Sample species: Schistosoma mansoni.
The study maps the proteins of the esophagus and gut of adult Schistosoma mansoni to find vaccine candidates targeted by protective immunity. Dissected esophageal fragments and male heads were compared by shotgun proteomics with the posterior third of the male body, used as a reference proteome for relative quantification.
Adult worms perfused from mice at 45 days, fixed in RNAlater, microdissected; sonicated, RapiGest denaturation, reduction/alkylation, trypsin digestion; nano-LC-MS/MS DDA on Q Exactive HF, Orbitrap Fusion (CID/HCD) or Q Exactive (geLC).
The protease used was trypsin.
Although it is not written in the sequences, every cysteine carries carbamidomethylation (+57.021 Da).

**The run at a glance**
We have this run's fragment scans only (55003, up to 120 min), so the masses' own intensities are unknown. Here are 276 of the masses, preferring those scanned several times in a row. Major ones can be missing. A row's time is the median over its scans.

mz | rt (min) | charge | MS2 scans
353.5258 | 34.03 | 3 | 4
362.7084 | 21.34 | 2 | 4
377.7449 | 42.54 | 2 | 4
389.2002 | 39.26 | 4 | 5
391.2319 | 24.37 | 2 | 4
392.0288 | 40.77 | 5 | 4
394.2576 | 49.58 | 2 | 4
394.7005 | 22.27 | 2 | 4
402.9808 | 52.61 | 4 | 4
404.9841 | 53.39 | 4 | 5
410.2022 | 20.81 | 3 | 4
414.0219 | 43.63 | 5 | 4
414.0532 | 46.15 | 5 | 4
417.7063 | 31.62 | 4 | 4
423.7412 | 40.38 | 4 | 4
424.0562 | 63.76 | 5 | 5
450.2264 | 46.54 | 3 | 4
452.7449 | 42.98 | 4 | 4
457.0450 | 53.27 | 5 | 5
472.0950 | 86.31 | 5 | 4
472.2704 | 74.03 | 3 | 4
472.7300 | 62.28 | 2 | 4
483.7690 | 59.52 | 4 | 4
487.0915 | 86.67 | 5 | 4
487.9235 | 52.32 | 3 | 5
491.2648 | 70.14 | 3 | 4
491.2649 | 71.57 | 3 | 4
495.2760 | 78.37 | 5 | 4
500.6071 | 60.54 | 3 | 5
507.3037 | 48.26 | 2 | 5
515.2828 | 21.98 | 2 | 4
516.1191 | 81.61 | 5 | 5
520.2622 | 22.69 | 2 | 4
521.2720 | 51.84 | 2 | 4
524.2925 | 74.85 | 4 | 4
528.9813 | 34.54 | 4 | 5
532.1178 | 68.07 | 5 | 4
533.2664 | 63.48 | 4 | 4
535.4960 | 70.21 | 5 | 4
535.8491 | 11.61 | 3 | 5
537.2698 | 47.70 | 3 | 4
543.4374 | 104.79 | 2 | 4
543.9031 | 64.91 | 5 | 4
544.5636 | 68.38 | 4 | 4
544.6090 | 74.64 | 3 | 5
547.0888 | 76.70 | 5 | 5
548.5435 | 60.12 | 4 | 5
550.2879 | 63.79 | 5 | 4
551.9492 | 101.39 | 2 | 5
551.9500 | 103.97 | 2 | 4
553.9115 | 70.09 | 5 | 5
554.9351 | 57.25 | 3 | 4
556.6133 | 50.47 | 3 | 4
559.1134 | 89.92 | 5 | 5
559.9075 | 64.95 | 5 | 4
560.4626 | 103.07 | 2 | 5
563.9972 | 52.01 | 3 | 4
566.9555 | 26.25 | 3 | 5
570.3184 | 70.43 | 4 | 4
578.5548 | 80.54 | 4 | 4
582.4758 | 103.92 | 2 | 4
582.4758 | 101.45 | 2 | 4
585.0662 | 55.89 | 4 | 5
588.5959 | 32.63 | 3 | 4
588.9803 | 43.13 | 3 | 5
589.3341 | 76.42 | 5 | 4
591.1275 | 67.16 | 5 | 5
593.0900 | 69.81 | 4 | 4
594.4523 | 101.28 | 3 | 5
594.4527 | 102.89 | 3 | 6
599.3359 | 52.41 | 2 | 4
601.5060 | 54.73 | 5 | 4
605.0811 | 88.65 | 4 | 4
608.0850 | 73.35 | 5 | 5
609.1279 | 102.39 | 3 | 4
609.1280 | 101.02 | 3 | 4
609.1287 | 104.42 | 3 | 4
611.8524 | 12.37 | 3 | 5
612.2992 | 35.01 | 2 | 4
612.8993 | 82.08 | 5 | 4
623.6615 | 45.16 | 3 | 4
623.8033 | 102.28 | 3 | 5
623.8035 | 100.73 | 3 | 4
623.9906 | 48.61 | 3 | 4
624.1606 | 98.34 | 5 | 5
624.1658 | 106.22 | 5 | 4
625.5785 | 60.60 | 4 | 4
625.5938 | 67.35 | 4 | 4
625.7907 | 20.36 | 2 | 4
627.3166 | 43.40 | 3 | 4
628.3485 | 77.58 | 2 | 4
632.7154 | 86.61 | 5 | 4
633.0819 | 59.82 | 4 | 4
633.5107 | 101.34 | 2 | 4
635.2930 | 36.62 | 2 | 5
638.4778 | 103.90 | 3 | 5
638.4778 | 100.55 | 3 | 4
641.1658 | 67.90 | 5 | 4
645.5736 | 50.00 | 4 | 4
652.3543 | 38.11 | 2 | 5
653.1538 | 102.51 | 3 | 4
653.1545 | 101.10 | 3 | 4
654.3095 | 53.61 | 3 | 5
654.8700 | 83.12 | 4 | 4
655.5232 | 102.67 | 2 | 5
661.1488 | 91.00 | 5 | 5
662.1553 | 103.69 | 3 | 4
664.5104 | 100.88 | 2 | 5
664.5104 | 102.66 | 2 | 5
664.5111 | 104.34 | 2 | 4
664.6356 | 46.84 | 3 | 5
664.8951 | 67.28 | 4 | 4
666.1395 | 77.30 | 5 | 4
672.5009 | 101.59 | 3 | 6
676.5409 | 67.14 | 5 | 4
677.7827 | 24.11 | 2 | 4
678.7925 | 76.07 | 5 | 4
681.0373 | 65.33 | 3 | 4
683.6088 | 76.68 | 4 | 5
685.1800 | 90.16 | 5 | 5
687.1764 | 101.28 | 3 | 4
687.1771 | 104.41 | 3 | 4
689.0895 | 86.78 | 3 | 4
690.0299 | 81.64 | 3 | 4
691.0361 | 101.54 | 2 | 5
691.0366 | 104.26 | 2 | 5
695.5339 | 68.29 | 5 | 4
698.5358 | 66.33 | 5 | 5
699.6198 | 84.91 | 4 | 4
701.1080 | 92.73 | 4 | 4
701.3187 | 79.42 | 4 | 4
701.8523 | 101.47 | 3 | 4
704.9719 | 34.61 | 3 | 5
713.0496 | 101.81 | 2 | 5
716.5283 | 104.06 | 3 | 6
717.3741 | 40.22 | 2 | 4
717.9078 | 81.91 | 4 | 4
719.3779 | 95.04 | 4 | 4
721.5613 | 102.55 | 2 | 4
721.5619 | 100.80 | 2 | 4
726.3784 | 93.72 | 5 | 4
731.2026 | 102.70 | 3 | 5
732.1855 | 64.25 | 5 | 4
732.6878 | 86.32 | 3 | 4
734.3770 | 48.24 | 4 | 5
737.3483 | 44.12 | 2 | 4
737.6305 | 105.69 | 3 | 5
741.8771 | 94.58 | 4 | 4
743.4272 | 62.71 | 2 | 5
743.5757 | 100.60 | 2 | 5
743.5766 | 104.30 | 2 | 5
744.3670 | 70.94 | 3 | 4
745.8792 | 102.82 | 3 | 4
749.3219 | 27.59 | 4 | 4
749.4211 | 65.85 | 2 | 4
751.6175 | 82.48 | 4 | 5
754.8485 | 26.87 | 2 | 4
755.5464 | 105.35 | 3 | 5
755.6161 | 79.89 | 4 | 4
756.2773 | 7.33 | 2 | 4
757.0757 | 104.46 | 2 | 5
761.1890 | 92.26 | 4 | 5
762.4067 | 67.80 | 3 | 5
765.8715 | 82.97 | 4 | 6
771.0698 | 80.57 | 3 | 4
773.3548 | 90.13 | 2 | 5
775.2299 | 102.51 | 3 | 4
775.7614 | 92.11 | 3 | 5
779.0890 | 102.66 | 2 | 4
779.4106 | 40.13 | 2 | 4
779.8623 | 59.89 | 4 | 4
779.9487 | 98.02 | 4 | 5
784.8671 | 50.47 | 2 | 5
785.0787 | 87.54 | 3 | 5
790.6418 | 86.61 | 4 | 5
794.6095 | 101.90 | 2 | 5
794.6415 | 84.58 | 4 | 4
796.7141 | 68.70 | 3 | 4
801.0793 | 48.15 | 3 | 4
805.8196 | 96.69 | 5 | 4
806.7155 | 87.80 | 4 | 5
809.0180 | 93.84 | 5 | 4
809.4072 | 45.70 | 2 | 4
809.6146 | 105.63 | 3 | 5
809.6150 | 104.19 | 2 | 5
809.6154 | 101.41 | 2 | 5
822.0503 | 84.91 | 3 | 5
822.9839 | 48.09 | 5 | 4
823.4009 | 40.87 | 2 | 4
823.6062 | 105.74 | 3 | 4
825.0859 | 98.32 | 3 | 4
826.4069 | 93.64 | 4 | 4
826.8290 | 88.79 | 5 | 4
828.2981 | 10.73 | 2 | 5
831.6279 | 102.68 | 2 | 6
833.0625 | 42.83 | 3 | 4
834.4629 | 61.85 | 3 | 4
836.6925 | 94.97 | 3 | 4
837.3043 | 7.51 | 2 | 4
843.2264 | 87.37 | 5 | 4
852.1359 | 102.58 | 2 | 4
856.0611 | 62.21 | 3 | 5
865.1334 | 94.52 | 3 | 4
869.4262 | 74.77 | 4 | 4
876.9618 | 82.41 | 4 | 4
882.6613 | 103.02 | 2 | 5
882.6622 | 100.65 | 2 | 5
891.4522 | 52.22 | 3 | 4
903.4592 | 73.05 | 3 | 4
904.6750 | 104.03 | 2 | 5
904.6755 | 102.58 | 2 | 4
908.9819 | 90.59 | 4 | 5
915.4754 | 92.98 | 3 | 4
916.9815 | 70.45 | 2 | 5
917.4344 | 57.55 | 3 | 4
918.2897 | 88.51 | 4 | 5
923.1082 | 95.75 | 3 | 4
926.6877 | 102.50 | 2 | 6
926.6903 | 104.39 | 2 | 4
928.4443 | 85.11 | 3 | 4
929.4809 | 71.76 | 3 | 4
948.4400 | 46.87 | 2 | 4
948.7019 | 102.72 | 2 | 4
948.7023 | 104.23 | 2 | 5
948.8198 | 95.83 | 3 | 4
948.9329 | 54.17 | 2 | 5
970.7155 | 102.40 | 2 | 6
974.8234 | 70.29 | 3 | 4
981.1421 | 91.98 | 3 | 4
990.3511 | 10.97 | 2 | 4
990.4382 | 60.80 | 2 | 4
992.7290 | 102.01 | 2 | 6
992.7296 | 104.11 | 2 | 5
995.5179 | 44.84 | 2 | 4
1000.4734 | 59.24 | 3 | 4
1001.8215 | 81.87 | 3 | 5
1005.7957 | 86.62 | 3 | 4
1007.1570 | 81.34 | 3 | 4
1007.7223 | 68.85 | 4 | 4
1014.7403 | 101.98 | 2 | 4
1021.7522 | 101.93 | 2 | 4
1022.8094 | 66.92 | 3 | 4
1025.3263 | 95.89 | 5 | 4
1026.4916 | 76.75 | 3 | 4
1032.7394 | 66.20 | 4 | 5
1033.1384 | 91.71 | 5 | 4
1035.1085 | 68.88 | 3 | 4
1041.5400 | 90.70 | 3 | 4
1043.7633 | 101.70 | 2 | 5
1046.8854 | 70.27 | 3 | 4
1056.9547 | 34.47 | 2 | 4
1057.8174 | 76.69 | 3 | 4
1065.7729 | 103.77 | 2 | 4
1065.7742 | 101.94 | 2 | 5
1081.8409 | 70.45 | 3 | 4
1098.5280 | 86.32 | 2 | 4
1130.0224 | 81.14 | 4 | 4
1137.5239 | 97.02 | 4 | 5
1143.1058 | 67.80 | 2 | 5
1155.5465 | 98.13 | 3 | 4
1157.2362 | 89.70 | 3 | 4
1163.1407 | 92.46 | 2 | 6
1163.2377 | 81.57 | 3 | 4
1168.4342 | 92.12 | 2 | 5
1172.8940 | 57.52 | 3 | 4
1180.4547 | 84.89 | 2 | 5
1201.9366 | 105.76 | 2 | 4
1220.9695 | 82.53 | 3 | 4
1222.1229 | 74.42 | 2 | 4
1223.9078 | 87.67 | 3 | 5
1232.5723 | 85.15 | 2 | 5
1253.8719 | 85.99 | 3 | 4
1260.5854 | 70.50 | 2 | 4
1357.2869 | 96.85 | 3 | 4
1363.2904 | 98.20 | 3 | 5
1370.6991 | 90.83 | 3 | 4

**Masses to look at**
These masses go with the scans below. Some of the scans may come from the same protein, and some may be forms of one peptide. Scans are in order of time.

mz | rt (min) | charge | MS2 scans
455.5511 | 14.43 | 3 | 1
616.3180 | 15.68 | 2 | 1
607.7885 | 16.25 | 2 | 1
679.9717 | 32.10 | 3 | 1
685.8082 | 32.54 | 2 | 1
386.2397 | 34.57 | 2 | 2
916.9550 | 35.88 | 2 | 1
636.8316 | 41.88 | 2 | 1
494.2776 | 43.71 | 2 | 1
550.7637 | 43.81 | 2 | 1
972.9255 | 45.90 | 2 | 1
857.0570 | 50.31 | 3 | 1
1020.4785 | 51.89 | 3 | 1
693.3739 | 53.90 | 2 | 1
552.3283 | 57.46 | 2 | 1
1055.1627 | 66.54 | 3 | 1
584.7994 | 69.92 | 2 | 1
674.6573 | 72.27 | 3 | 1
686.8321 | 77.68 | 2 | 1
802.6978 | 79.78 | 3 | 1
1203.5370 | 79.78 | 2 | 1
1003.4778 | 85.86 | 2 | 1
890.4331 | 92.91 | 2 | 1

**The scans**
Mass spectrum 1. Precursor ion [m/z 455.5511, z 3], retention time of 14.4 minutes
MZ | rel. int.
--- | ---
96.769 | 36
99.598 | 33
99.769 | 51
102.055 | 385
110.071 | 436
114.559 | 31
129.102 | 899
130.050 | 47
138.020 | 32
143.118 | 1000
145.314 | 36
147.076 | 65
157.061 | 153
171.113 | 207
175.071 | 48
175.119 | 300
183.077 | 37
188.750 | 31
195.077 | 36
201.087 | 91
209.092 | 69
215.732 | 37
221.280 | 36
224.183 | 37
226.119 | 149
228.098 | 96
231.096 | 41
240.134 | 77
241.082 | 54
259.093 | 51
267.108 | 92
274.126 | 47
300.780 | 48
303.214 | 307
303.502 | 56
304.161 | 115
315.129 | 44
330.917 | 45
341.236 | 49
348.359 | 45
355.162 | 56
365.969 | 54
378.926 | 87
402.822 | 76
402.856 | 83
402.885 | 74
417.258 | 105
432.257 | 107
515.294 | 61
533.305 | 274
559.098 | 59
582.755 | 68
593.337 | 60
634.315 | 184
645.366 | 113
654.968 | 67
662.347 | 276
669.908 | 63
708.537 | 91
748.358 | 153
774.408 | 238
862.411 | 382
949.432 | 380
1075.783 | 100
Peak annotations: y1 +R (175.12), y2 +K (303.21), y5 +SED (634.32), y6 +N (748.36), y8 +SN (949.43), b2 +GL (171.11), b3-18 (240.13), a2 (143.12), immonium E (102.06)
Proposed sequence: GLSSASNNSEDKR
Certainty: 98%
Source protein: Hepatocyte growth factor-regulated tyrosine kinase substrate (A0A3Q0KJA8)

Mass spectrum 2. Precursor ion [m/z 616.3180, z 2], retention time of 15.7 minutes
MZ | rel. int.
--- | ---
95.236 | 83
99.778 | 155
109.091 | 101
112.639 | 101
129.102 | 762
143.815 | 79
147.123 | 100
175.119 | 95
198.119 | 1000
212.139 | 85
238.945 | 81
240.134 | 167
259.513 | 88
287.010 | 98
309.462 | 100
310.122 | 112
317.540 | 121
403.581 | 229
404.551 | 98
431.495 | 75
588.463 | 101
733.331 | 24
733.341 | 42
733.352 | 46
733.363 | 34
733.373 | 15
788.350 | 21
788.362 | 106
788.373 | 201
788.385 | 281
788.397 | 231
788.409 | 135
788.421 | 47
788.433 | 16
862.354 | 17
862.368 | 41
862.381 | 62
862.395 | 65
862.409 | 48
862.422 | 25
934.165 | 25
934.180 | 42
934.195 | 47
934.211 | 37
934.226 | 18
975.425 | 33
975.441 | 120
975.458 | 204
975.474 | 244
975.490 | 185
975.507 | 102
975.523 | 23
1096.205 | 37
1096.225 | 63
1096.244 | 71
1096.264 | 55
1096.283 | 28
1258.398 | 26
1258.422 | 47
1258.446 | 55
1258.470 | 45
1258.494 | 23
Peak annotations: y1 +R (175.12), y6 (733.35), y7 +E (862.40), y8 +I (975.47), b2-17 (240.13)
Proposed sequence: KQIEEQEATR
Certainty: 90%
Source protein: Hepatocyte growth factor-regulated tyrosine kinase substrate (A0A3Q0KJA8)

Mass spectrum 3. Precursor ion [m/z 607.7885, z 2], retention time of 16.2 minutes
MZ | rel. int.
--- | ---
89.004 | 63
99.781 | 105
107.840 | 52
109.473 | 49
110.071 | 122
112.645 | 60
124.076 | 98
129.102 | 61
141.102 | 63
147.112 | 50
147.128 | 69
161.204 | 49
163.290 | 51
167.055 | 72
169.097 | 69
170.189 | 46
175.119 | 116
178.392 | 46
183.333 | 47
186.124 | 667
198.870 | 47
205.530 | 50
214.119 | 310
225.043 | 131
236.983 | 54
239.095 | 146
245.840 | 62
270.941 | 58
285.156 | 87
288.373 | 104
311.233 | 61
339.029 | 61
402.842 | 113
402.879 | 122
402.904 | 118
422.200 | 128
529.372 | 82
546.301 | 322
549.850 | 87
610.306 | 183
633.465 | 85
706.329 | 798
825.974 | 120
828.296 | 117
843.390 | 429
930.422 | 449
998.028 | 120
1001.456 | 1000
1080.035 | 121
Peak annotations: y1 +R (175.12), y5 (546.30), y6 +C (706.33), y7 +H (843.39), y7^2+ (422.20), y8 +S (930.42), y9 +A (1001.46), b2 +NV (214.12), b3 +A (285.16), a2 (186.12), immonium H (110.07)
Proposed sequence: NVASHCGVNTR
Certainty: 99%
Source protein: protein kinase C (A0A3Q0KLX8)

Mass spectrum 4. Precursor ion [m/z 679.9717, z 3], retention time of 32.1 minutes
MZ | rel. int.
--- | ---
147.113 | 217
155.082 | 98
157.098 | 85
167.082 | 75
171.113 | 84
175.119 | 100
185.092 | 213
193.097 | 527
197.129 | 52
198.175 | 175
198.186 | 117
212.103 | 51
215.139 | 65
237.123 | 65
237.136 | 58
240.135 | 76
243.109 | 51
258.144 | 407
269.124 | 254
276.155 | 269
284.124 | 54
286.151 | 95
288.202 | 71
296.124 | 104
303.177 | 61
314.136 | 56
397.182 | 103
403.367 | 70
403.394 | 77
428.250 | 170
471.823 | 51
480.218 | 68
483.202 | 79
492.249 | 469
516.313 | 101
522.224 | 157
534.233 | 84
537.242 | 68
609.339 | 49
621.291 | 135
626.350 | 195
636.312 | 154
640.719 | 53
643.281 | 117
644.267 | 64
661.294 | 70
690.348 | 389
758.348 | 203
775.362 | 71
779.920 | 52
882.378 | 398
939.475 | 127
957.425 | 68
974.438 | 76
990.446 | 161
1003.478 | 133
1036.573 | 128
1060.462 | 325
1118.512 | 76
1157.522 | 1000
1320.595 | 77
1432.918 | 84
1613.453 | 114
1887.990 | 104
Peak annotations: y1 +K (147.11), y2 +E (276.16), y4 +MD (522.22), y5 +V (621.29), y6 +H (758.35), y9 +SSQ (1060.46), y10 +P (1157.52), y11 +Y (1320.60), y13^2+ +QT (775.36), y2-18 (258.14), a2 (193.10), internal-PGN (269.12), internal-PGNQ (397.18), internal-HVMD (483.20), internal-PSSQH (537.24), internal-PSSQHV (636.31), internal-PGNQTY (661.29)
Proposed sequence: GYPGNQTYPSSQHVMDEK
Certainty: 99%
Source protein: Hepatocyte growth factor-regulated tyrosine kinase substrate (A0A3Q0KJA8)

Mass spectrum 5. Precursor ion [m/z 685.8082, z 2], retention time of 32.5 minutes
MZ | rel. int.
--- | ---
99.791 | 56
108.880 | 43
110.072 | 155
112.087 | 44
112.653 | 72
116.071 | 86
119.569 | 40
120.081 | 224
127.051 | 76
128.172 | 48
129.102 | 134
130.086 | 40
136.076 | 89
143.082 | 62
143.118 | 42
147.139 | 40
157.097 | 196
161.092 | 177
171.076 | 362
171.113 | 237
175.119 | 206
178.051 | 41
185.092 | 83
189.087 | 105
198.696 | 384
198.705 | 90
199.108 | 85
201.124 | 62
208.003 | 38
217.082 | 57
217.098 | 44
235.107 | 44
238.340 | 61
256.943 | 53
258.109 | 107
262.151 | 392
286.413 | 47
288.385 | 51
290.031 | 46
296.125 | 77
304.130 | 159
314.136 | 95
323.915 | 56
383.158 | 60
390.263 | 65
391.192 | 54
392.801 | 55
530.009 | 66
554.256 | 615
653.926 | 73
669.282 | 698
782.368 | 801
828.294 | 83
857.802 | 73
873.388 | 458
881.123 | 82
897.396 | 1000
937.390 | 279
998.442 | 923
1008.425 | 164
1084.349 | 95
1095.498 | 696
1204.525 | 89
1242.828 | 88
Peak annotations: y1 +R (175.12), y2 +S (262.15), y3 +E (391.19), y4 +Y (554.26), y5 +D (669.28), y6 +I (782.37), y7 +D (897.40), y8 +T (998.44), y9 +P (1095.50), b2 +TS (189.09), b2-18 (171.08), b3-18 (258.11), a2 (161.09), internal-SP-28 (157.10), internal-PT-28 (171.11), internal-SP (185.09), internal-PT (199.11), internal-TD (217.08), internal-PTD-18 (296.13), internal-PTD (314.14), immonium R-17 (112.09), immonium Y (136.08)
Proposed sequence: TSSPTDIDYESR
Certainty: 99%
Source protein: Arginyl-tRNA--protein transferase 1 (A0A3Q0KL67)

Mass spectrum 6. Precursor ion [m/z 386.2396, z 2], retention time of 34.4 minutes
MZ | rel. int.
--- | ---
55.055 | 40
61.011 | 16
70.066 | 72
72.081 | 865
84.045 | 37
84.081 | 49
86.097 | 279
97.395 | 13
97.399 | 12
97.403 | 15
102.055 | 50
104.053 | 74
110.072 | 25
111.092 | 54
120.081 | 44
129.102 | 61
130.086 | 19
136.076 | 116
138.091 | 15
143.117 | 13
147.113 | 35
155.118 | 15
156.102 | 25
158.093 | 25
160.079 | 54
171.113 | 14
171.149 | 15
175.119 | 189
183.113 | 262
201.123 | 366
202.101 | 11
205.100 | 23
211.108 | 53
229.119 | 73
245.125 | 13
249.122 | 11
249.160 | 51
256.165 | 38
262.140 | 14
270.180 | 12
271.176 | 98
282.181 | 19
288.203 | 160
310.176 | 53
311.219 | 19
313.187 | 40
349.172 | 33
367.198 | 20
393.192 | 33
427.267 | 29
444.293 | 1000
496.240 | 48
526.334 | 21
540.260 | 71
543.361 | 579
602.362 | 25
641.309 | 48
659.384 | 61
Peak annotations: y1 +R (175.12), y2 +L (288.20), y4 +GV (444.29), y5 +V (543.36), b2 +EV (229.12), y1-17 (158.09), y2-17 (271.18), y4-17 (427.27), y5-17 (526.33), b2-18 (211.11), b3-18 (310.18), b4-18 (367.20), a1 (102.06), a2 (201.12), internal-VVG (256.17), internal-GVL (270.18), immonium V (72.08), immonium E-18 (84.05), immonium L/I (86.10)
Proposed sequence: EVVGVLR
Certainty: 95%
Source protein: Small nuclear ribonucleoprotein G (G4VI89)

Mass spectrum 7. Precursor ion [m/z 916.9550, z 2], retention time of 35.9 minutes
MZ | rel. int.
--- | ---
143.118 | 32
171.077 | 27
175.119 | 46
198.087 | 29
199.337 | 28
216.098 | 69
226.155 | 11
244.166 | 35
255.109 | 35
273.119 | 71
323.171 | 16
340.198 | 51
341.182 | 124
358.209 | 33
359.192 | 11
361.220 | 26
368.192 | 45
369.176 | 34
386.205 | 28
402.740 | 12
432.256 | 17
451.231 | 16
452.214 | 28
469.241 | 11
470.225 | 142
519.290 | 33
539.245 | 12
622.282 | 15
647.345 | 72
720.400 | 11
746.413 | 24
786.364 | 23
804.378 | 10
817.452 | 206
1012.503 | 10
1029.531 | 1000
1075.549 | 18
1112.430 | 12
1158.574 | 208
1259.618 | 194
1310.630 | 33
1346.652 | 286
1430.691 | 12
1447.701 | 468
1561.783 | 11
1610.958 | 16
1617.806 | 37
Peak annotations: y1 +R (175.12), y3 +SV (361.22), y4 +A (432.26), y5 +S (519.29), y6 +Q (647.35), y7 +V (746.41), y8 +A (817.45), y10 +PD (1029.53), y11 +E (1158.57), y12 +T (1259.62), y13 +S (1346.65), y14 +T (1447.70), y16 +GI (1617.81), b2 +QS (216.10), b3 +G (273.12), b4 +I (386.21), b8 (804.38), y10-17 (1012.50), b2-18 (198.09), b3-18 (255.11), b4-18 (368.19), b4-17 (369.18), b5-18 (469.24), b5-17 (470.23), b8-18 (786.36), a4 (358.21), internal-SGIT (359.19)
Proposed sequence: QSGITSTEPDAVQSASVR
Certainty: 99%
Source protein: E2 NEDD8-conjugating enzyme (G4VHA9)

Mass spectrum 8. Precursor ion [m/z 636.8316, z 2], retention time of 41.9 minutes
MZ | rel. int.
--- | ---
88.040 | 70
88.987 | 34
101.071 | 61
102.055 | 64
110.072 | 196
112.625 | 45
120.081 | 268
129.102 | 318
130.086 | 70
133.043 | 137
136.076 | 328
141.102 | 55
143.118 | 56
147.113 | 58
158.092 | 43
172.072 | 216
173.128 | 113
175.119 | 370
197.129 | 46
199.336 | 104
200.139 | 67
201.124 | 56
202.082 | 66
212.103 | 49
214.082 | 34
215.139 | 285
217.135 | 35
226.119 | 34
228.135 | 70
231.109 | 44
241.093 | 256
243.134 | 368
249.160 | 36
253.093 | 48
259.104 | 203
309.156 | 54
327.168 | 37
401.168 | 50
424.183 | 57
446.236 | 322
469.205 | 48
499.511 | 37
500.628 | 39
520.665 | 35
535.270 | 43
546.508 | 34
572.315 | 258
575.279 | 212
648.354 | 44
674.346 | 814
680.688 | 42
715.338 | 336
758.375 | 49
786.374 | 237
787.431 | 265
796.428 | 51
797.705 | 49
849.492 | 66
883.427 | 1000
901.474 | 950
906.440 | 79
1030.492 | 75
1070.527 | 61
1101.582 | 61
Peak annotations: y1 +R (175.12), y4 +GVD (446.24), y5 +E (575.28), y6 +V (674.35), y7 +I (787.43), y8 +N (901.47), y10 +SI (1101.58), b2 +GN (172.07), b3 +S (259.10), y1-17 (158.09), b3-18 (241.09), b5-17 (469.21), a3 (231.11), internal-EGVD (401.17), immonium D (88.04), immonium E (102.06)
Proposed sequence: GNSINIVEGVDR
Certainty: 99%
Source protein: Small nuclear ribonucleoprotein G (G4VI89)

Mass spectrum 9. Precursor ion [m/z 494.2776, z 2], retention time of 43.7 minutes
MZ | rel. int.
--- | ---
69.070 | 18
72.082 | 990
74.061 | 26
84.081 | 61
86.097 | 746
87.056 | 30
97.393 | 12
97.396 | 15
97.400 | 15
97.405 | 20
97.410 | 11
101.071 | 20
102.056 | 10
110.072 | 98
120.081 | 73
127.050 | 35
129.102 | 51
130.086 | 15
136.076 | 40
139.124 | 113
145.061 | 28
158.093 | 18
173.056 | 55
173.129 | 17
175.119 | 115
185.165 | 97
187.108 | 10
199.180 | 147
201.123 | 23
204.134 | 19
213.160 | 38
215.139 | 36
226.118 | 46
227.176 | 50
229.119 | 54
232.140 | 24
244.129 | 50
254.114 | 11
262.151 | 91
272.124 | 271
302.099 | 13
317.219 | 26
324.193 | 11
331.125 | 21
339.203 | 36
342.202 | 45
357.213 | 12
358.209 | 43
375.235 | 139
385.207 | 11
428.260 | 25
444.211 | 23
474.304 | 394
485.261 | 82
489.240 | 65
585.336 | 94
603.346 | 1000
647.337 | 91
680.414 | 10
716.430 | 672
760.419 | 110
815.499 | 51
Peak annotations: y1 +R (175.12), y2 +S (262.15), y3 +I (375.24), y4 +V (474.30), y5 +E (603.35), y6 +I (716.43), y7 +V (815.50), b2 +GD (173.06), b3 +V (272.12), b4 +I (385.21), y1-17 (158.09), y3-17 (358.21), y5-18 (585.34), b3-18 (254.11), a2 (145.06), a3 (244.13), a4 (357.21), internal-IS-28 (173.13), internal-VI-28 (185.17), internal-IS (201.12), internal-VI (213.16), internal-EV (229.12), internal-VIE-18 (324.19), internal-VIE (342.20), immonium V (72.08), immonium L/I (86.10), immonium E (102.06)
Proposed sequence: GDVIEVISR
Certainty: 99%
Source protein: Growth factor receptor-bound protein, putative (G4M1G7)

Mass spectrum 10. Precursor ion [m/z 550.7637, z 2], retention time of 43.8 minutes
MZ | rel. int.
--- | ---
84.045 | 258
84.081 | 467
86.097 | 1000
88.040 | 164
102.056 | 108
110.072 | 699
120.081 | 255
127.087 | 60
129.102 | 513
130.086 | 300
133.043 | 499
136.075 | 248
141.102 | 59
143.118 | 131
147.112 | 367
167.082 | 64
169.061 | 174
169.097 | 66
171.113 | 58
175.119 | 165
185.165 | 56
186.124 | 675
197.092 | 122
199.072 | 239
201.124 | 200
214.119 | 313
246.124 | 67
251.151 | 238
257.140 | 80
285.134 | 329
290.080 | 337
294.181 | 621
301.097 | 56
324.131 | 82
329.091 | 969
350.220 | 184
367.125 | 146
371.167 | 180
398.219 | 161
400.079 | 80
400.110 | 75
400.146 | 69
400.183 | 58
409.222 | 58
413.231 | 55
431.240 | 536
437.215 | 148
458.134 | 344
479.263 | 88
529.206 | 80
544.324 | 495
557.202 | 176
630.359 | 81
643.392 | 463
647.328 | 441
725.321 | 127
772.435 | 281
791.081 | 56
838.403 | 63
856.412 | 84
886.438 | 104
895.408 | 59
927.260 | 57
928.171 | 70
Peak annotations: y1 +K (147.11), y2 +F (294.18), y3 +H (431.24), y4 +L (544.32), y5 +V (643.39), y6 +E (772.44), b2 +(pyro)-QG (169.06), b3 +C (329.09), b4 +E (458.13), b5 +V (557.20), y1-18 (129.10), y1-17 (130.09), y3-18 (413.23), a1 (84.05), a3 (301.10), a5 (529.21), internal-LH (251.15), internal-HF-28 (257.14), internal-HF (285.13), internal-CE (290.08), internal-VLH (350.22), internal-LHF (398.22), internal-EVLH (479.26), immonium K-17 (84.08), immonium L/I (86.10), immonium E (102.06), immonium H (110.07), immonium F (120.08), immonium C(cam) (133.04)
Proposed sequence: (pyro)-QGCEVLHFK
Certainty: 99%
Source protein: Growth factor receptor-bound protein, putative (G4M1G7)

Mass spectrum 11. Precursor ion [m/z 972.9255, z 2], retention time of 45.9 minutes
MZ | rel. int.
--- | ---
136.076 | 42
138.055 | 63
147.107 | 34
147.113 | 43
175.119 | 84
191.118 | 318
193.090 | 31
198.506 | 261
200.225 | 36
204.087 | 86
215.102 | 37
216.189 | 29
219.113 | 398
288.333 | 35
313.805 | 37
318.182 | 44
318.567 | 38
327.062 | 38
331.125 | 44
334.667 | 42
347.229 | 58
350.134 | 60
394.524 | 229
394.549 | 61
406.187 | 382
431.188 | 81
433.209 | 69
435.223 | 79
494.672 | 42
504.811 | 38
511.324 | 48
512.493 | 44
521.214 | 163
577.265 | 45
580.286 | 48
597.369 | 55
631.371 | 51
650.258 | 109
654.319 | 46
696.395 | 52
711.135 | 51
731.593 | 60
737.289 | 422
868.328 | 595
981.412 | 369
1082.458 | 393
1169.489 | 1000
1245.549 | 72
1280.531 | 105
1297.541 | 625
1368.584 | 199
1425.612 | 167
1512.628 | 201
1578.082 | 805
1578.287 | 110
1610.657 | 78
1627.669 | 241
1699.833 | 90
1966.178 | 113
Peak annotations: y1 +R (175.12), y3 +CA (406.19), y4 +D (521.21), y5 +E (650.26), y6 +S (737.29), y7 +M (868.33), y8 +I (981.41), y9 +T (1082.46), y10 +S (1169.49), y11 +Q (1297.54), y12 +A (1368.58), y13 +G (1425.61), y15 +DS (1627.67), b2 +AF (219.11), b3 +V (318.18), b4 +D (433.21), b6 +SG (577.27), y11-17 (1280.53), y15-17 (1610.66), a2 (191.12), internal-VD (215.10), internal-DSGA (331.13)
Proposed sequence: AFVDSGAQSTIMSEDCAR
Certainty: 99%
Source protein: Asp_protease domain-containing protein (A0A3Q0KGW5)

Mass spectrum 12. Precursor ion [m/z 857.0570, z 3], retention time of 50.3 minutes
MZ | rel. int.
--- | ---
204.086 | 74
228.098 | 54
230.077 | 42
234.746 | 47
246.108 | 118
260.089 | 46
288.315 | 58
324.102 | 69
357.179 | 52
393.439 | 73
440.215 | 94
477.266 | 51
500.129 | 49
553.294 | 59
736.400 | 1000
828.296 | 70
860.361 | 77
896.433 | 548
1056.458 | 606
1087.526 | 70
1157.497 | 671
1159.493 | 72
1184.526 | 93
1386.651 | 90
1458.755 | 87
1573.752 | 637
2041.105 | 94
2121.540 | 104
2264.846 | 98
Peak annotations: y6 (736.40), y7 +C (896.43), y8 +C (1056.46), y9 +T (1157.50), b3 +SGT (246.11), b7 (860.36), b10 +PLN (1184.53), b3-18 (228.10), internal-ND (230.08), internal-YC (324.10), internal-PLND (440.22), internal-PLNDI (553.29)
Proposed sequence: SGTYCYKPLNDITCCPSYTIR
Certainty: 90%
Source protein: Arginyl-tRNA--protein transferase 1 (A0A3Q0KL67)

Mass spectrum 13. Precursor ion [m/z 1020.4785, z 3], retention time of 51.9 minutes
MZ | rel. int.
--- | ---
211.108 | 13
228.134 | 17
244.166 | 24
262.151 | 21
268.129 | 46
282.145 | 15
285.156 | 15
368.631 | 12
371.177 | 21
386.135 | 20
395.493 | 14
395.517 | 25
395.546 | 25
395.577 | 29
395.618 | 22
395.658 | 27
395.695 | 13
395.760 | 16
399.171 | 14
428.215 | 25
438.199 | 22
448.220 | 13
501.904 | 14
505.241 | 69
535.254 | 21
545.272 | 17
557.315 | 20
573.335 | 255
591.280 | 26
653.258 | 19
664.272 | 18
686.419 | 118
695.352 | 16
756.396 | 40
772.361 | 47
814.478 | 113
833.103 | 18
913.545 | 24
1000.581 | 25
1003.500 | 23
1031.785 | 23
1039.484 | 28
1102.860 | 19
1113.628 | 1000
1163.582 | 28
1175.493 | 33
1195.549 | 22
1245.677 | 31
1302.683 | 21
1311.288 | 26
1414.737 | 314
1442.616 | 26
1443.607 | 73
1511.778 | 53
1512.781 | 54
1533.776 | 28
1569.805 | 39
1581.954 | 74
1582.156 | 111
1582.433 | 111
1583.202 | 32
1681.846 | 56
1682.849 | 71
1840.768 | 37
Peak annotations: -
Proposed sequence: no reliable match

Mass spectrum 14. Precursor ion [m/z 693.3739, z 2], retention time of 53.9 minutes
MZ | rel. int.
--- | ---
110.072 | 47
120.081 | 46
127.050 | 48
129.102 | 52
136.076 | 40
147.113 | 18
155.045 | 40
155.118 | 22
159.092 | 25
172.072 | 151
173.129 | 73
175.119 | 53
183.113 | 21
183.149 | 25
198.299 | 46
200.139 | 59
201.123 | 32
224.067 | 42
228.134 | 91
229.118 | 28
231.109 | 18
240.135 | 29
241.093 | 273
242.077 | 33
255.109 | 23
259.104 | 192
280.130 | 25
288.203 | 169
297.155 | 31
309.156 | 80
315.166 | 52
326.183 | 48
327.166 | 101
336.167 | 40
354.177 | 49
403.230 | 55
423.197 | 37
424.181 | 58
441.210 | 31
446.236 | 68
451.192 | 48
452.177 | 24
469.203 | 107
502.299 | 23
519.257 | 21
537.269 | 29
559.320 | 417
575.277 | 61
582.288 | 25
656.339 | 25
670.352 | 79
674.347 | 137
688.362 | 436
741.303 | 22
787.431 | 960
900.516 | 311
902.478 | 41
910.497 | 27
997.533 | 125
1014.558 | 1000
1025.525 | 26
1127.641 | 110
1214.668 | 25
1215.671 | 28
Compared with scan 8, this peptide measures about 113.08 Da heavier. Recurring here: that scan's b2 and b3. Shifted by that mass: that scan's y1 to 288.20 (y2 here), y4 to 559.32 (y5 here), y5 to 688.36 (y6 here), y6 to 787.43 (y7 here), y7 to 900.52 (y8 here).
Peak annotations: y2 +RI (288.20), y3 +D (403.23), y4 +V (502.30), y5 +G (559.32), y6 +E (688.36), y7 +V (787.43), y8 +I (900.52), y9 +N (1014.56), y10 +I (1127.64), y11 +S (1214.67), b2 +GN (172.07), b3 +S (259.10), y6-18 (670.35), y9-17 (997.53), b2-17 (155.05), b3-18 (241.09), b3-17 (242.08), b4-18 (354.18), b5-17 (469.20), b6-17 (582.29), a3 (231.11), internal-SI-28 (173.13), internal-SI-18 (183.11), internal-IN-28 (200.14), internal-SI (201.12), internal-IN (228.13), internal-VE (229.12), internal-NSI-18 (297.16), internal-NSI (315.17), y11 isotope (1215.67)
Proposed sequence: GNSINIVEGVDRI
Certainty: 99%
Source protein: Small nuclear ribonucleoprotein G (G4VI89)

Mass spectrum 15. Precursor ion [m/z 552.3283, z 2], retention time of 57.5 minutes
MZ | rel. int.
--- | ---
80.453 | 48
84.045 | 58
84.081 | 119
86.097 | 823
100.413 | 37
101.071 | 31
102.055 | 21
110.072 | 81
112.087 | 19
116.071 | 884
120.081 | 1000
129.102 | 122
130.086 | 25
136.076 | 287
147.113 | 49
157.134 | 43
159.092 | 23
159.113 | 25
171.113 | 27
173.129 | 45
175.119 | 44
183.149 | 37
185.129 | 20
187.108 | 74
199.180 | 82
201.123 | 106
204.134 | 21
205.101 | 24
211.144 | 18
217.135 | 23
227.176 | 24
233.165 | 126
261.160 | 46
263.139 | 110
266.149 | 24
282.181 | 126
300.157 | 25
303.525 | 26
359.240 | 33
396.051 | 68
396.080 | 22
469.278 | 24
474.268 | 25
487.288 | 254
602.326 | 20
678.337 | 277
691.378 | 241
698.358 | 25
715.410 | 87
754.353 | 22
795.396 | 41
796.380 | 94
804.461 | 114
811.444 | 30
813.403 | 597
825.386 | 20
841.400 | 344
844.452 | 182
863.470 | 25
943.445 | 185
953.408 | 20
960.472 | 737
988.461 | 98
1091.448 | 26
Peak annotations: y1 +K (147.11), y2 +G (204.13), y5 +PSV (487.29), y7 +GF (691.38), y8 +I (804.46), b2 +VS (187.11), y1-18 (129.10), y1-17 (130.09), y5-18 (469.28), b3-18 (282.18), a2 (159.11), immonium K-17 (84.08), immonium L/I (86.10), immonium F (120.08)
Proposed sequence: VSLIGFPSVGK
Certainty: 99%
Source protein: Putative developmentally regulated GTP-binding protein 2 (Drg 2) (G4VRN5)

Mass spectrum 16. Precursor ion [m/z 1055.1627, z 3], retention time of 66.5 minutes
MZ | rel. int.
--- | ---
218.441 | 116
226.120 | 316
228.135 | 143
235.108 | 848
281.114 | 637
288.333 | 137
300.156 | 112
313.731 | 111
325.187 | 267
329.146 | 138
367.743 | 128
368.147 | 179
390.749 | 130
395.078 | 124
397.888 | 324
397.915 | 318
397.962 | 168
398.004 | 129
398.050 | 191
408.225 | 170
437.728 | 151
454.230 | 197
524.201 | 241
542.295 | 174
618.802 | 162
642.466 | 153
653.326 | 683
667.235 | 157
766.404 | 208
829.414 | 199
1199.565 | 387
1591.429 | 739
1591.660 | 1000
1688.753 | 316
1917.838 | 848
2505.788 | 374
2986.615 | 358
Peak annotations: y2 +FD (281.11), y3 +S (368.15), b7 (829.41), b11 (1199.57), b17 (1917.84), internal-PGA (226.12), internal-GAV (228.14), internal-AVE (300.16), internal-PGAV (325.19), internal-EAQ (329.15), internal-PGAVE (454.23)
Proposed sequence: YTQVVTHPSDAPNNYTEPGAVEAQLISFD
Certainty: 60%
Source protein: Hepatocyte growth factor-regulated tyrosine kinase substrate (A0A3Q0KJA8), if the peptide is right

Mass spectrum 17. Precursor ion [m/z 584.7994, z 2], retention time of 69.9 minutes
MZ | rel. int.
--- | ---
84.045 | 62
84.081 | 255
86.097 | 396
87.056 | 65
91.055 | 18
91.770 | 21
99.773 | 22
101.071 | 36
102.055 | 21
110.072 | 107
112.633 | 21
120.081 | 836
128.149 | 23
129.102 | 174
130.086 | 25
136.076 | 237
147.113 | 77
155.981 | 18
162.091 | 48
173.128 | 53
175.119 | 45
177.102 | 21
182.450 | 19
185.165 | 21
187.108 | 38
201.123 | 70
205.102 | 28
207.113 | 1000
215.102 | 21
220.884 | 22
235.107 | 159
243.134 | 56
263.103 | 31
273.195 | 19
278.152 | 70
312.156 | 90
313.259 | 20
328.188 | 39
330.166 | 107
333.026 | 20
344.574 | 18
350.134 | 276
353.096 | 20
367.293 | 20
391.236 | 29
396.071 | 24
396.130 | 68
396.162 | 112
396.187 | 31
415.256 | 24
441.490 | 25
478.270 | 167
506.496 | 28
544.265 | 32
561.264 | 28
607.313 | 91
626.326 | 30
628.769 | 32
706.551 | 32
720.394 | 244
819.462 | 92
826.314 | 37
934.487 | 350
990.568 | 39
Peak annotations: y1 +K (147.11), y2 +M (278.15), y3 +L (391.24), y4 +S (478.27), y5 +E (607.31), y6 +L (720.39), y7 +V (819.46), y8 +D (934.49), b2 +SF (235.11), b3 +D (350.13), y1-18 (129.10), y1-17 (130.09), a2 (207.11), internal-SL-28 (173.13), internal-DV-28 (187.11), internal-SL (201.12), internal-DV (215.10), internal-LE (243.13), internal-FD (263.10), internal-LES-18 (312.16), internal-DVL (328.19), internal-LES (330.17), immonium E-18 (84.05), immonium K-17 (84.08), immonium L/I (86.10), immonium E (102.06), immonium F (120.08)
Proposed sequence: SFDVLESLMK
Certainty: 99%
Source protein: Hepatocyte growth factor-regulated tyrosine kinase substrate (A0A3Q0KJA8)

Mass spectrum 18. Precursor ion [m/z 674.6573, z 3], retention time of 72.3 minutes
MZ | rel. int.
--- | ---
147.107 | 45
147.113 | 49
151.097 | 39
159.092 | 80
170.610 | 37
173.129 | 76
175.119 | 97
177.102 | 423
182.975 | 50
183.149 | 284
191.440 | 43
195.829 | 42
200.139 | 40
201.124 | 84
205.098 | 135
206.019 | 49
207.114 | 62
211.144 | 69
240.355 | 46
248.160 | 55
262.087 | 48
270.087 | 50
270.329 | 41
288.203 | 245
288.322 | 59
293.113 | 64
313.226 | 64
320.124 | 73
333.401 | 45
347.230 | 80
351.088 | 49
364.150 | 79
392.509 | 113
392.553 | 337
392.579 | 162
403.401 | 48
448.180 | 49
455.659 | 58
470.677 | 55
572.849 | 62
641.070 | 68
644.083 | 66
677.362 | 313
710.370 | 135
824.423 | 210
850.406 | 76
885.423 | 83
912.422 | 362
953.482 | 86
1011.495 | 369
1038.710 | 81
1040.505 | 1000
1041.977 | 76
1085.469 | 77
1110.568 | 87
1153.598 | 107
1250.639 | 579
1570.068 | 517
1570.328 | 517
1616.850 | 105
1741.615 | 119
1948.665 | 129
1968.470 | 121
Peak annotations: y1 +K (147.11), y2 +T (248.16), y3 +V (347.23), y6 +AYE (710.37), y8 +SD (912.42), y9 +V (1011.50), y10 +V (1110.57), b2 +GF (205.10), b3 +D (320.12), a2 (177.10)
Proposed sequence: GFDAFM(ox)NIVVSDAYEVTK
Certainty: 99%
Source protein: Small nuclear ribonucleoprotein G (G4VI89)

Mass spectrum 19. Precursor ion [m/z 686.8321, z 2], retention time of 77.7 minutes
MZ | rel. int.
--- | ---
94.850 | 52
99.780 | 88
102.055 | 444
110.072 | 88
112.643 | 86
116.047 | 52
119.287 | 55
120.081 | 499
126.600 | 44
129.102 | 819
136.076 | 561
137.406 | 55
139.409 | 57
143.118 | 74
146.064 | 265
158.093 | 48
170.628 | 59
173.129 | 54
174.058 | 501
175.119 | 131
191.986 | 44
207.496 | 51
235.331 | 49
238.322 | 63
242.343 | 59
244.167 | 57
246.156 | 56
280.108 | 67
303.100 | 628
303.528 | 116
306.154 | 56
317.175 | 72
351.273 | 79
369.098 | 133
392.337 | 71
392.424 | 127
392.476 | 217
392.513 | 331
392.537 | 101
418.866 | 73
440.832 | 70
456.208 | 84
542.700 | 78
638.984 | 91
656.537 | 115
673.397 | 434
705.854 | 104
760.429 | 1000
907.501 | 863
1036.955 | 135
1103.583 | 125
Peak annotations: y1 +R (175.12), y6 (673.40), y7 +S (760.43), y8 +F (907.50), b1 +(ac)-M (174.06), b2 +E (303.10), y1-17 (158.09), a1 (146.06), immonium E (102.06), immonium F (120.08), immonium Y (136.08)
Proposed sequence: (ac)-MEYFSGTLNIR
Certainty: 99%
Source protein: protein kinase C (A0A3Q0KLX8)

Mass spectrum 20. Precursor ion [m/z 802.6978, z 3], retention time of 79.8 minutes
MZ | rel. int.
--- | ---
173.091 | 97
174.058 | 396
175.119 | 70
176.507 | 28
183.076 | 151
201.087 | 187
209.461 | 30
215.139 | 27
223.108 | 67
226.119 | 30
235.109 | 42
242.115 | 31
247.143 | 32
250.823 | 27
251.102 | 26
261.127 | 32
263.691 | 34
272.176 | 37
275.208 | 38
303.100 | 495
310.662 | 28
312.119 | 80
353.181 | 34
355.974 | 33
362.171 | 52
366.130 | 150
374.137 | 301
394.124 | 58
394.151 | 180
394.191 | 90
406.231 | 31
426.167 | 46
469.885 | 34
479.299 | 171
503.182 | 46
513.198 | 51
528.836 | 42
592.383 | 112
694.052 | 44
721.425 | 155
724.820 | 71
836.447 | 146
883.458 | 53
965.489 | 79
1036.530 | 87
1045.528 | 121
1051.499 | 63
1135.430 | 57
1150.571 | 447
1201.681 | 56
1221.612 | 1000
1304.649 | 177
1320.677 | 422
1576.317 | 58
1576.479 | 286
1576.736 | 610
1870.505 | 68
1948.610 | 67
Peak annotations: y2 +KK (275.21), y4 +GF (479.30), y5 +L (592.38), y6 +E (721.43), y7 +D (836.45), y8 +E (965.49), y9 +A (1036.53), y10 +N (1150.57), y11 +A (1221.61), y12 +V (1320.68), b1 +(ac)-M (174.06), b2 +E (303.10), b3 +A (374.14), b4 +E (503.18), internal-EA-28 (173.09), internal-EA-18 (183.08), internal-EA (201.09), internal-SY-28 (223.11), internal-FV (247.14), internal-SY (251.10), internal-DFV (362.17), internal-SYD (366.13), internal-YDF (426.17), internal-SYDF (513.20)
Proposed sequence: (ac)-MEAEASYDFVANAEDELGFKK
Certainty: 99%
Source protein: Growth factor receptor-bound protein, putative (G4M1G7)

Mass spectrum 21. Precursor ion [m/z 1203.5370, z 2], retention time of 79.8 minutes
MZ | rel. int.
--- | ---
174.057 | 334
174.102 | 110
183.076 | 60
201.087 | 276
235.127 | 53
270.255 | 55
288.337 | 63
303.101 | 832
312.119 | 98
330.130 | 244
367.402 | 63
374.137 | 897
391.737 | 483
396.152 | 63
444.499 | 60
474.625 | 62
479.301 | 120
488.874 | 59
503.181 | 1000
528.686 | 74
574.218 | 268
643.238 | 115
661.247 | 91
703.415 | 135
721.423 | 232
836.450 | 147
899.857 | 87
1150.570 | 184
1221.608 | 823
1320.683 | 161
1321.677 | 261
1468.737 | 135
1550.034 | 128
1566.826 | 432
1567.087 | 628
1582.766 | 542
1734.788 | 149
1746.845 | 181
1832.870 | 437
The same neutral mass as scan 20, at another charge and at about the same time. The peaks in common include scan 20's b3, b4, y4, y6, y7, y10, y11 and y12.
Peak annotations: y4 (479.30), y6 +EL (721.42), y7 +D (836.45), y10 +NAE (1150.57), y11 +A (1221.61), y12 +V (1320.68), y14 +DF (1582.77), y16 +SY (1832.87), b1 +(ac)-M (174.06), b2 +E (303.10), b3 +A (374.14), b4 +E (503.18), b5 +A (574.22), b6 +S (661.25), y6-18 (703.42), b6-18 (643.24), internal-EA-18 (183.08), internal-EA (201.09), internal-EAE-18 (312.12), internal-EAE (330.13), y12 isotope (1321.68)
Proposed sequence: (ac)-MEAEASYDFVANAEDELGFKK
Certainty: 90%
Source protein: Growth factor receptor-bound protein, putative (G4M1G7)

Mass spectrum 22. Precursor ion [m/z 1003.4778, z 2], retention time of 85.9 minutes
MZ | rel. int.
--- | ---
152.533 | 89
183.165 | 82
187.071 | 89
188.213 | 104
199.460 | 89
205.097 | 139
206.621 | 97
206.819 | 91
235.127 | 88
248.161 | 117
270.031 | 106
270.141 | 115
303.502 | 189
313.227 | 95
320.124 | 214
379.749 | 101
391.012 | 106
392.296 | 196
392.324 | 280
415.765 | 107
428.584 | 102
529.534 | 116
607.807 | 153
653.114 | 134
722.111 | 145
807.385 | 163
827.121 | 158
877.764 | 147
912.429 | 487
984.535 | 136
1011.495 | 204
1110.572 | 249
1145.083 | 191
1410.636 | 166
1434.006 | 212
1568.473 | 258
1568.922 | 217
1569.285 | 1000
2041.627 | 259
Compared with scan 18, this peptide measures about 16.01 Da lighter. Recurring here: scan 18's b2, b3, y2, y8, y9 and y10.
Peak annotations: y2 +TK (248.16), y8 (912.43), y9 +V (1011.50), y10 +V (1110.57), b2 +GF (205.10), b3 +D (320.12), y7-18 (807.39)
Proposed sequence: GFDAFMNIVVSDAYEVTK
Certainty: 90%
Source protein: Small nuclear ribonucleoprotein G (G4VI89)

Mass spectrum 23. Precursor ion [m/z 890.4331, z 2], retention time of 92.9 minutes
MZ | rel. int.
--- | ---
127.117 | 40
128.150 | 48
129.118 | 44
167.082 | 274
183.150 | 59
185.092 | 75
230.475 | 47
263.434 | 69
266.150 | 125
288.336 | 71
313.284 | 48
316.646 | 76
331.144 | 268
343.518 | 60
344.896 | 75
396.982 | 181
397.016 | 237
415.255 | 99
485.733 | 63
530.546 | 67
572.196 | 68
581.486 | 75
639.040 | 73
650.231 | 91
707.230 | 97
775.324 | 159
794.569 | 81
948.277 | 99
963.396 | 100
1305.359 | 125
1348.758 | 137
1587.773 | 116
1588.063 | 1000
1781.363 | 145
Peak annotations: y4 (415.26), b3 +CGL (331.14)
Proposed sequence: CGLFPSNFVDDLPSVI
Certainty: 60%
Source protein: Growth factor receptor-bound protein, putative (G4M1G7), if the peptide is right

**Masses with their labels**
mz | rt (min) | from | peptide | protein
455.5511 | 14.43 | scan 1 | GLSSASNNSEDKR | Hepatocyte growth factor-regulated tyrosine kinase substrate (A0A3Q0KJA8)
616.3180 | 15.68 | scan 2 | KQIEEQEATR | Hepatocyte growth factor-regulated tyrosine kinase substrate (A0A3Q0KJA8)
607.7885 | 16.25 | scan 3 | NVASHCGVNTR | protein kinase C (A0A3Q0KLX8)
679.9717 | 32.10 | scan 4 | GYPGNQTYPSSQHVMDEK | Hepatocyte growth factor-regulated tyrosine kinase substrate (A0A3Q0KJA8)
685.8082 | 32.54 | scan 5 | TSSPTDIDYESR | Arginyl-tRNA--protein transferase 1 (A0A3Q0KL67)
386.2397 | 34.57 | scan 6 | EVVGVLR | Small nuclear ribonucleoprotein G (G4VI89)
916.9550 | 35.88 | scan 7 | QSGITSTEPDAVQSASVR | E2 NEDD8-conjugating enzyme (G4VHA9)
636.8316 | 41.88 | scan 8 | GNSINIVEGVDR | Small nuclear ribonucleoprotein G (G4VI89)
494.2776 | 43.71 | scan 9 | GDVIEVISR | Growth factor receptor-bound protein, putative (G4M1G7)
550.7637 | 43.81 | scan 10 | (pyro)-QGCEVLHFK | Growth factor receptor-bound protein, putative (G4M1G7)
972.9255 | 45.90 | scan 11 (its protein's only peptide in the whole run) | AFVDSGAQSTIMSEDCAR | Asp_protease domain-containing protein (A0A3Q0KGW5) (rests on one peptide)
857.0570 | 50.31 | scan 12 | SGTYCYKPLNDITCCPSYTIR | Arginyl-tRNA--protein transferase 1 (A0A3Q0KL67)
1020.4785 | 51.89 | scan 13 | not assigned | -
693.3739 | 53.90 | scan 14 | GNSINIVEGVDRI | Small nuclear ribonucleoprotein G (G4VI89)
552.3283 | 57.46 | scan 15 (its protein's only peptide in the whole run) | VSLIGFPSVGK | Putative developmentally regulated GTP-binding protein 2 (Drg 2) (G4VRN5) (rests on one peptide)
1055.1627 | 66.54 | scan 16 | YTQVVTHPSDAPNNYTEPGAVEAQLISFD (uncertain) | Hepatocyte growth factor-regulated tyrosine kinase substrate (A0A3Q0KJA8), if the peptide is right
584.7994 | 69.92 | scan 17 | SFDVLESLMK | Hepatocyte growth factor-regulated tyrosine kinase substrate (A0A3Q0KJA8)
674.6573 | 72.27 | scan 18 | GFDAFM(ox)NIVVSDAYEVTK | Small nuclear ribonucleoprotein G (G4VI89)
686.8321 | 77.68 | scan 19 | (ac)-MEYFSGTLNIR | protein kinase C (A0A3Q0KLX8)
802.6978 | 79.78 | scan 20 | (ac)-MEAEASYDFVANAEDELGFKK | Growth factor receptor-bound protein, putative (G4M1G7)
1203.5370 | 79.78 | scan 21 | (ac)-MEAEASYDFVANAEDELGFKK | Growth factor receptor-bound protein, putative (G4M1G7)
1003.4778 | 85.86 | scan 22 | GFDAFMNIVVSDAYEVTK | Small nuclear ribonucleoprotein G (G4VI89)
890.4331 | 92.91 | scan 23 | CGLFPSNFVDDLPSVI (uncertain) | Growth factor receptor-bound protein, putative (G4M1G7), if the peptide is right

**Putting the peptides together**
- Scans 1, 2, 4 and 17: 4 peptides of Hepatocyte growth factor-regulated tyrosine kinase substrate (A0A3Q0KJA8). These scans cover residues 65-74, 221-233, 501-510 and 688-705 of its 738 residues. Scan 16 may belong here too.
- Scans 3 and 19: 2 peptides of protein kinase C (A0A3Q0KLX8). These scans cover residues 1-11 and 290-300 of its 958 residues.
- Scans 5 and 12: 2 peptides of Arginyl-tRNA--protein transferase 1 (A0A3Q0KL67). These scans cover residues 58-78 and 290-301 of its 597 residues.
- Scans 6, 8, 14, 18 and 22: 4 peptides of Small nuclear ribonucleoprotein G (G4VI89). These scans cover residues 26-50 and 64-76 of its 76 residues.
- Scans 9, 10, 20 and 21: 3 peptides of Growth factor receptor-bound protein, putative (G4M1G7). These scans cover residues 1-21, 109-117 and 196-204 of its 234 residues. Scan 23 may belong here too.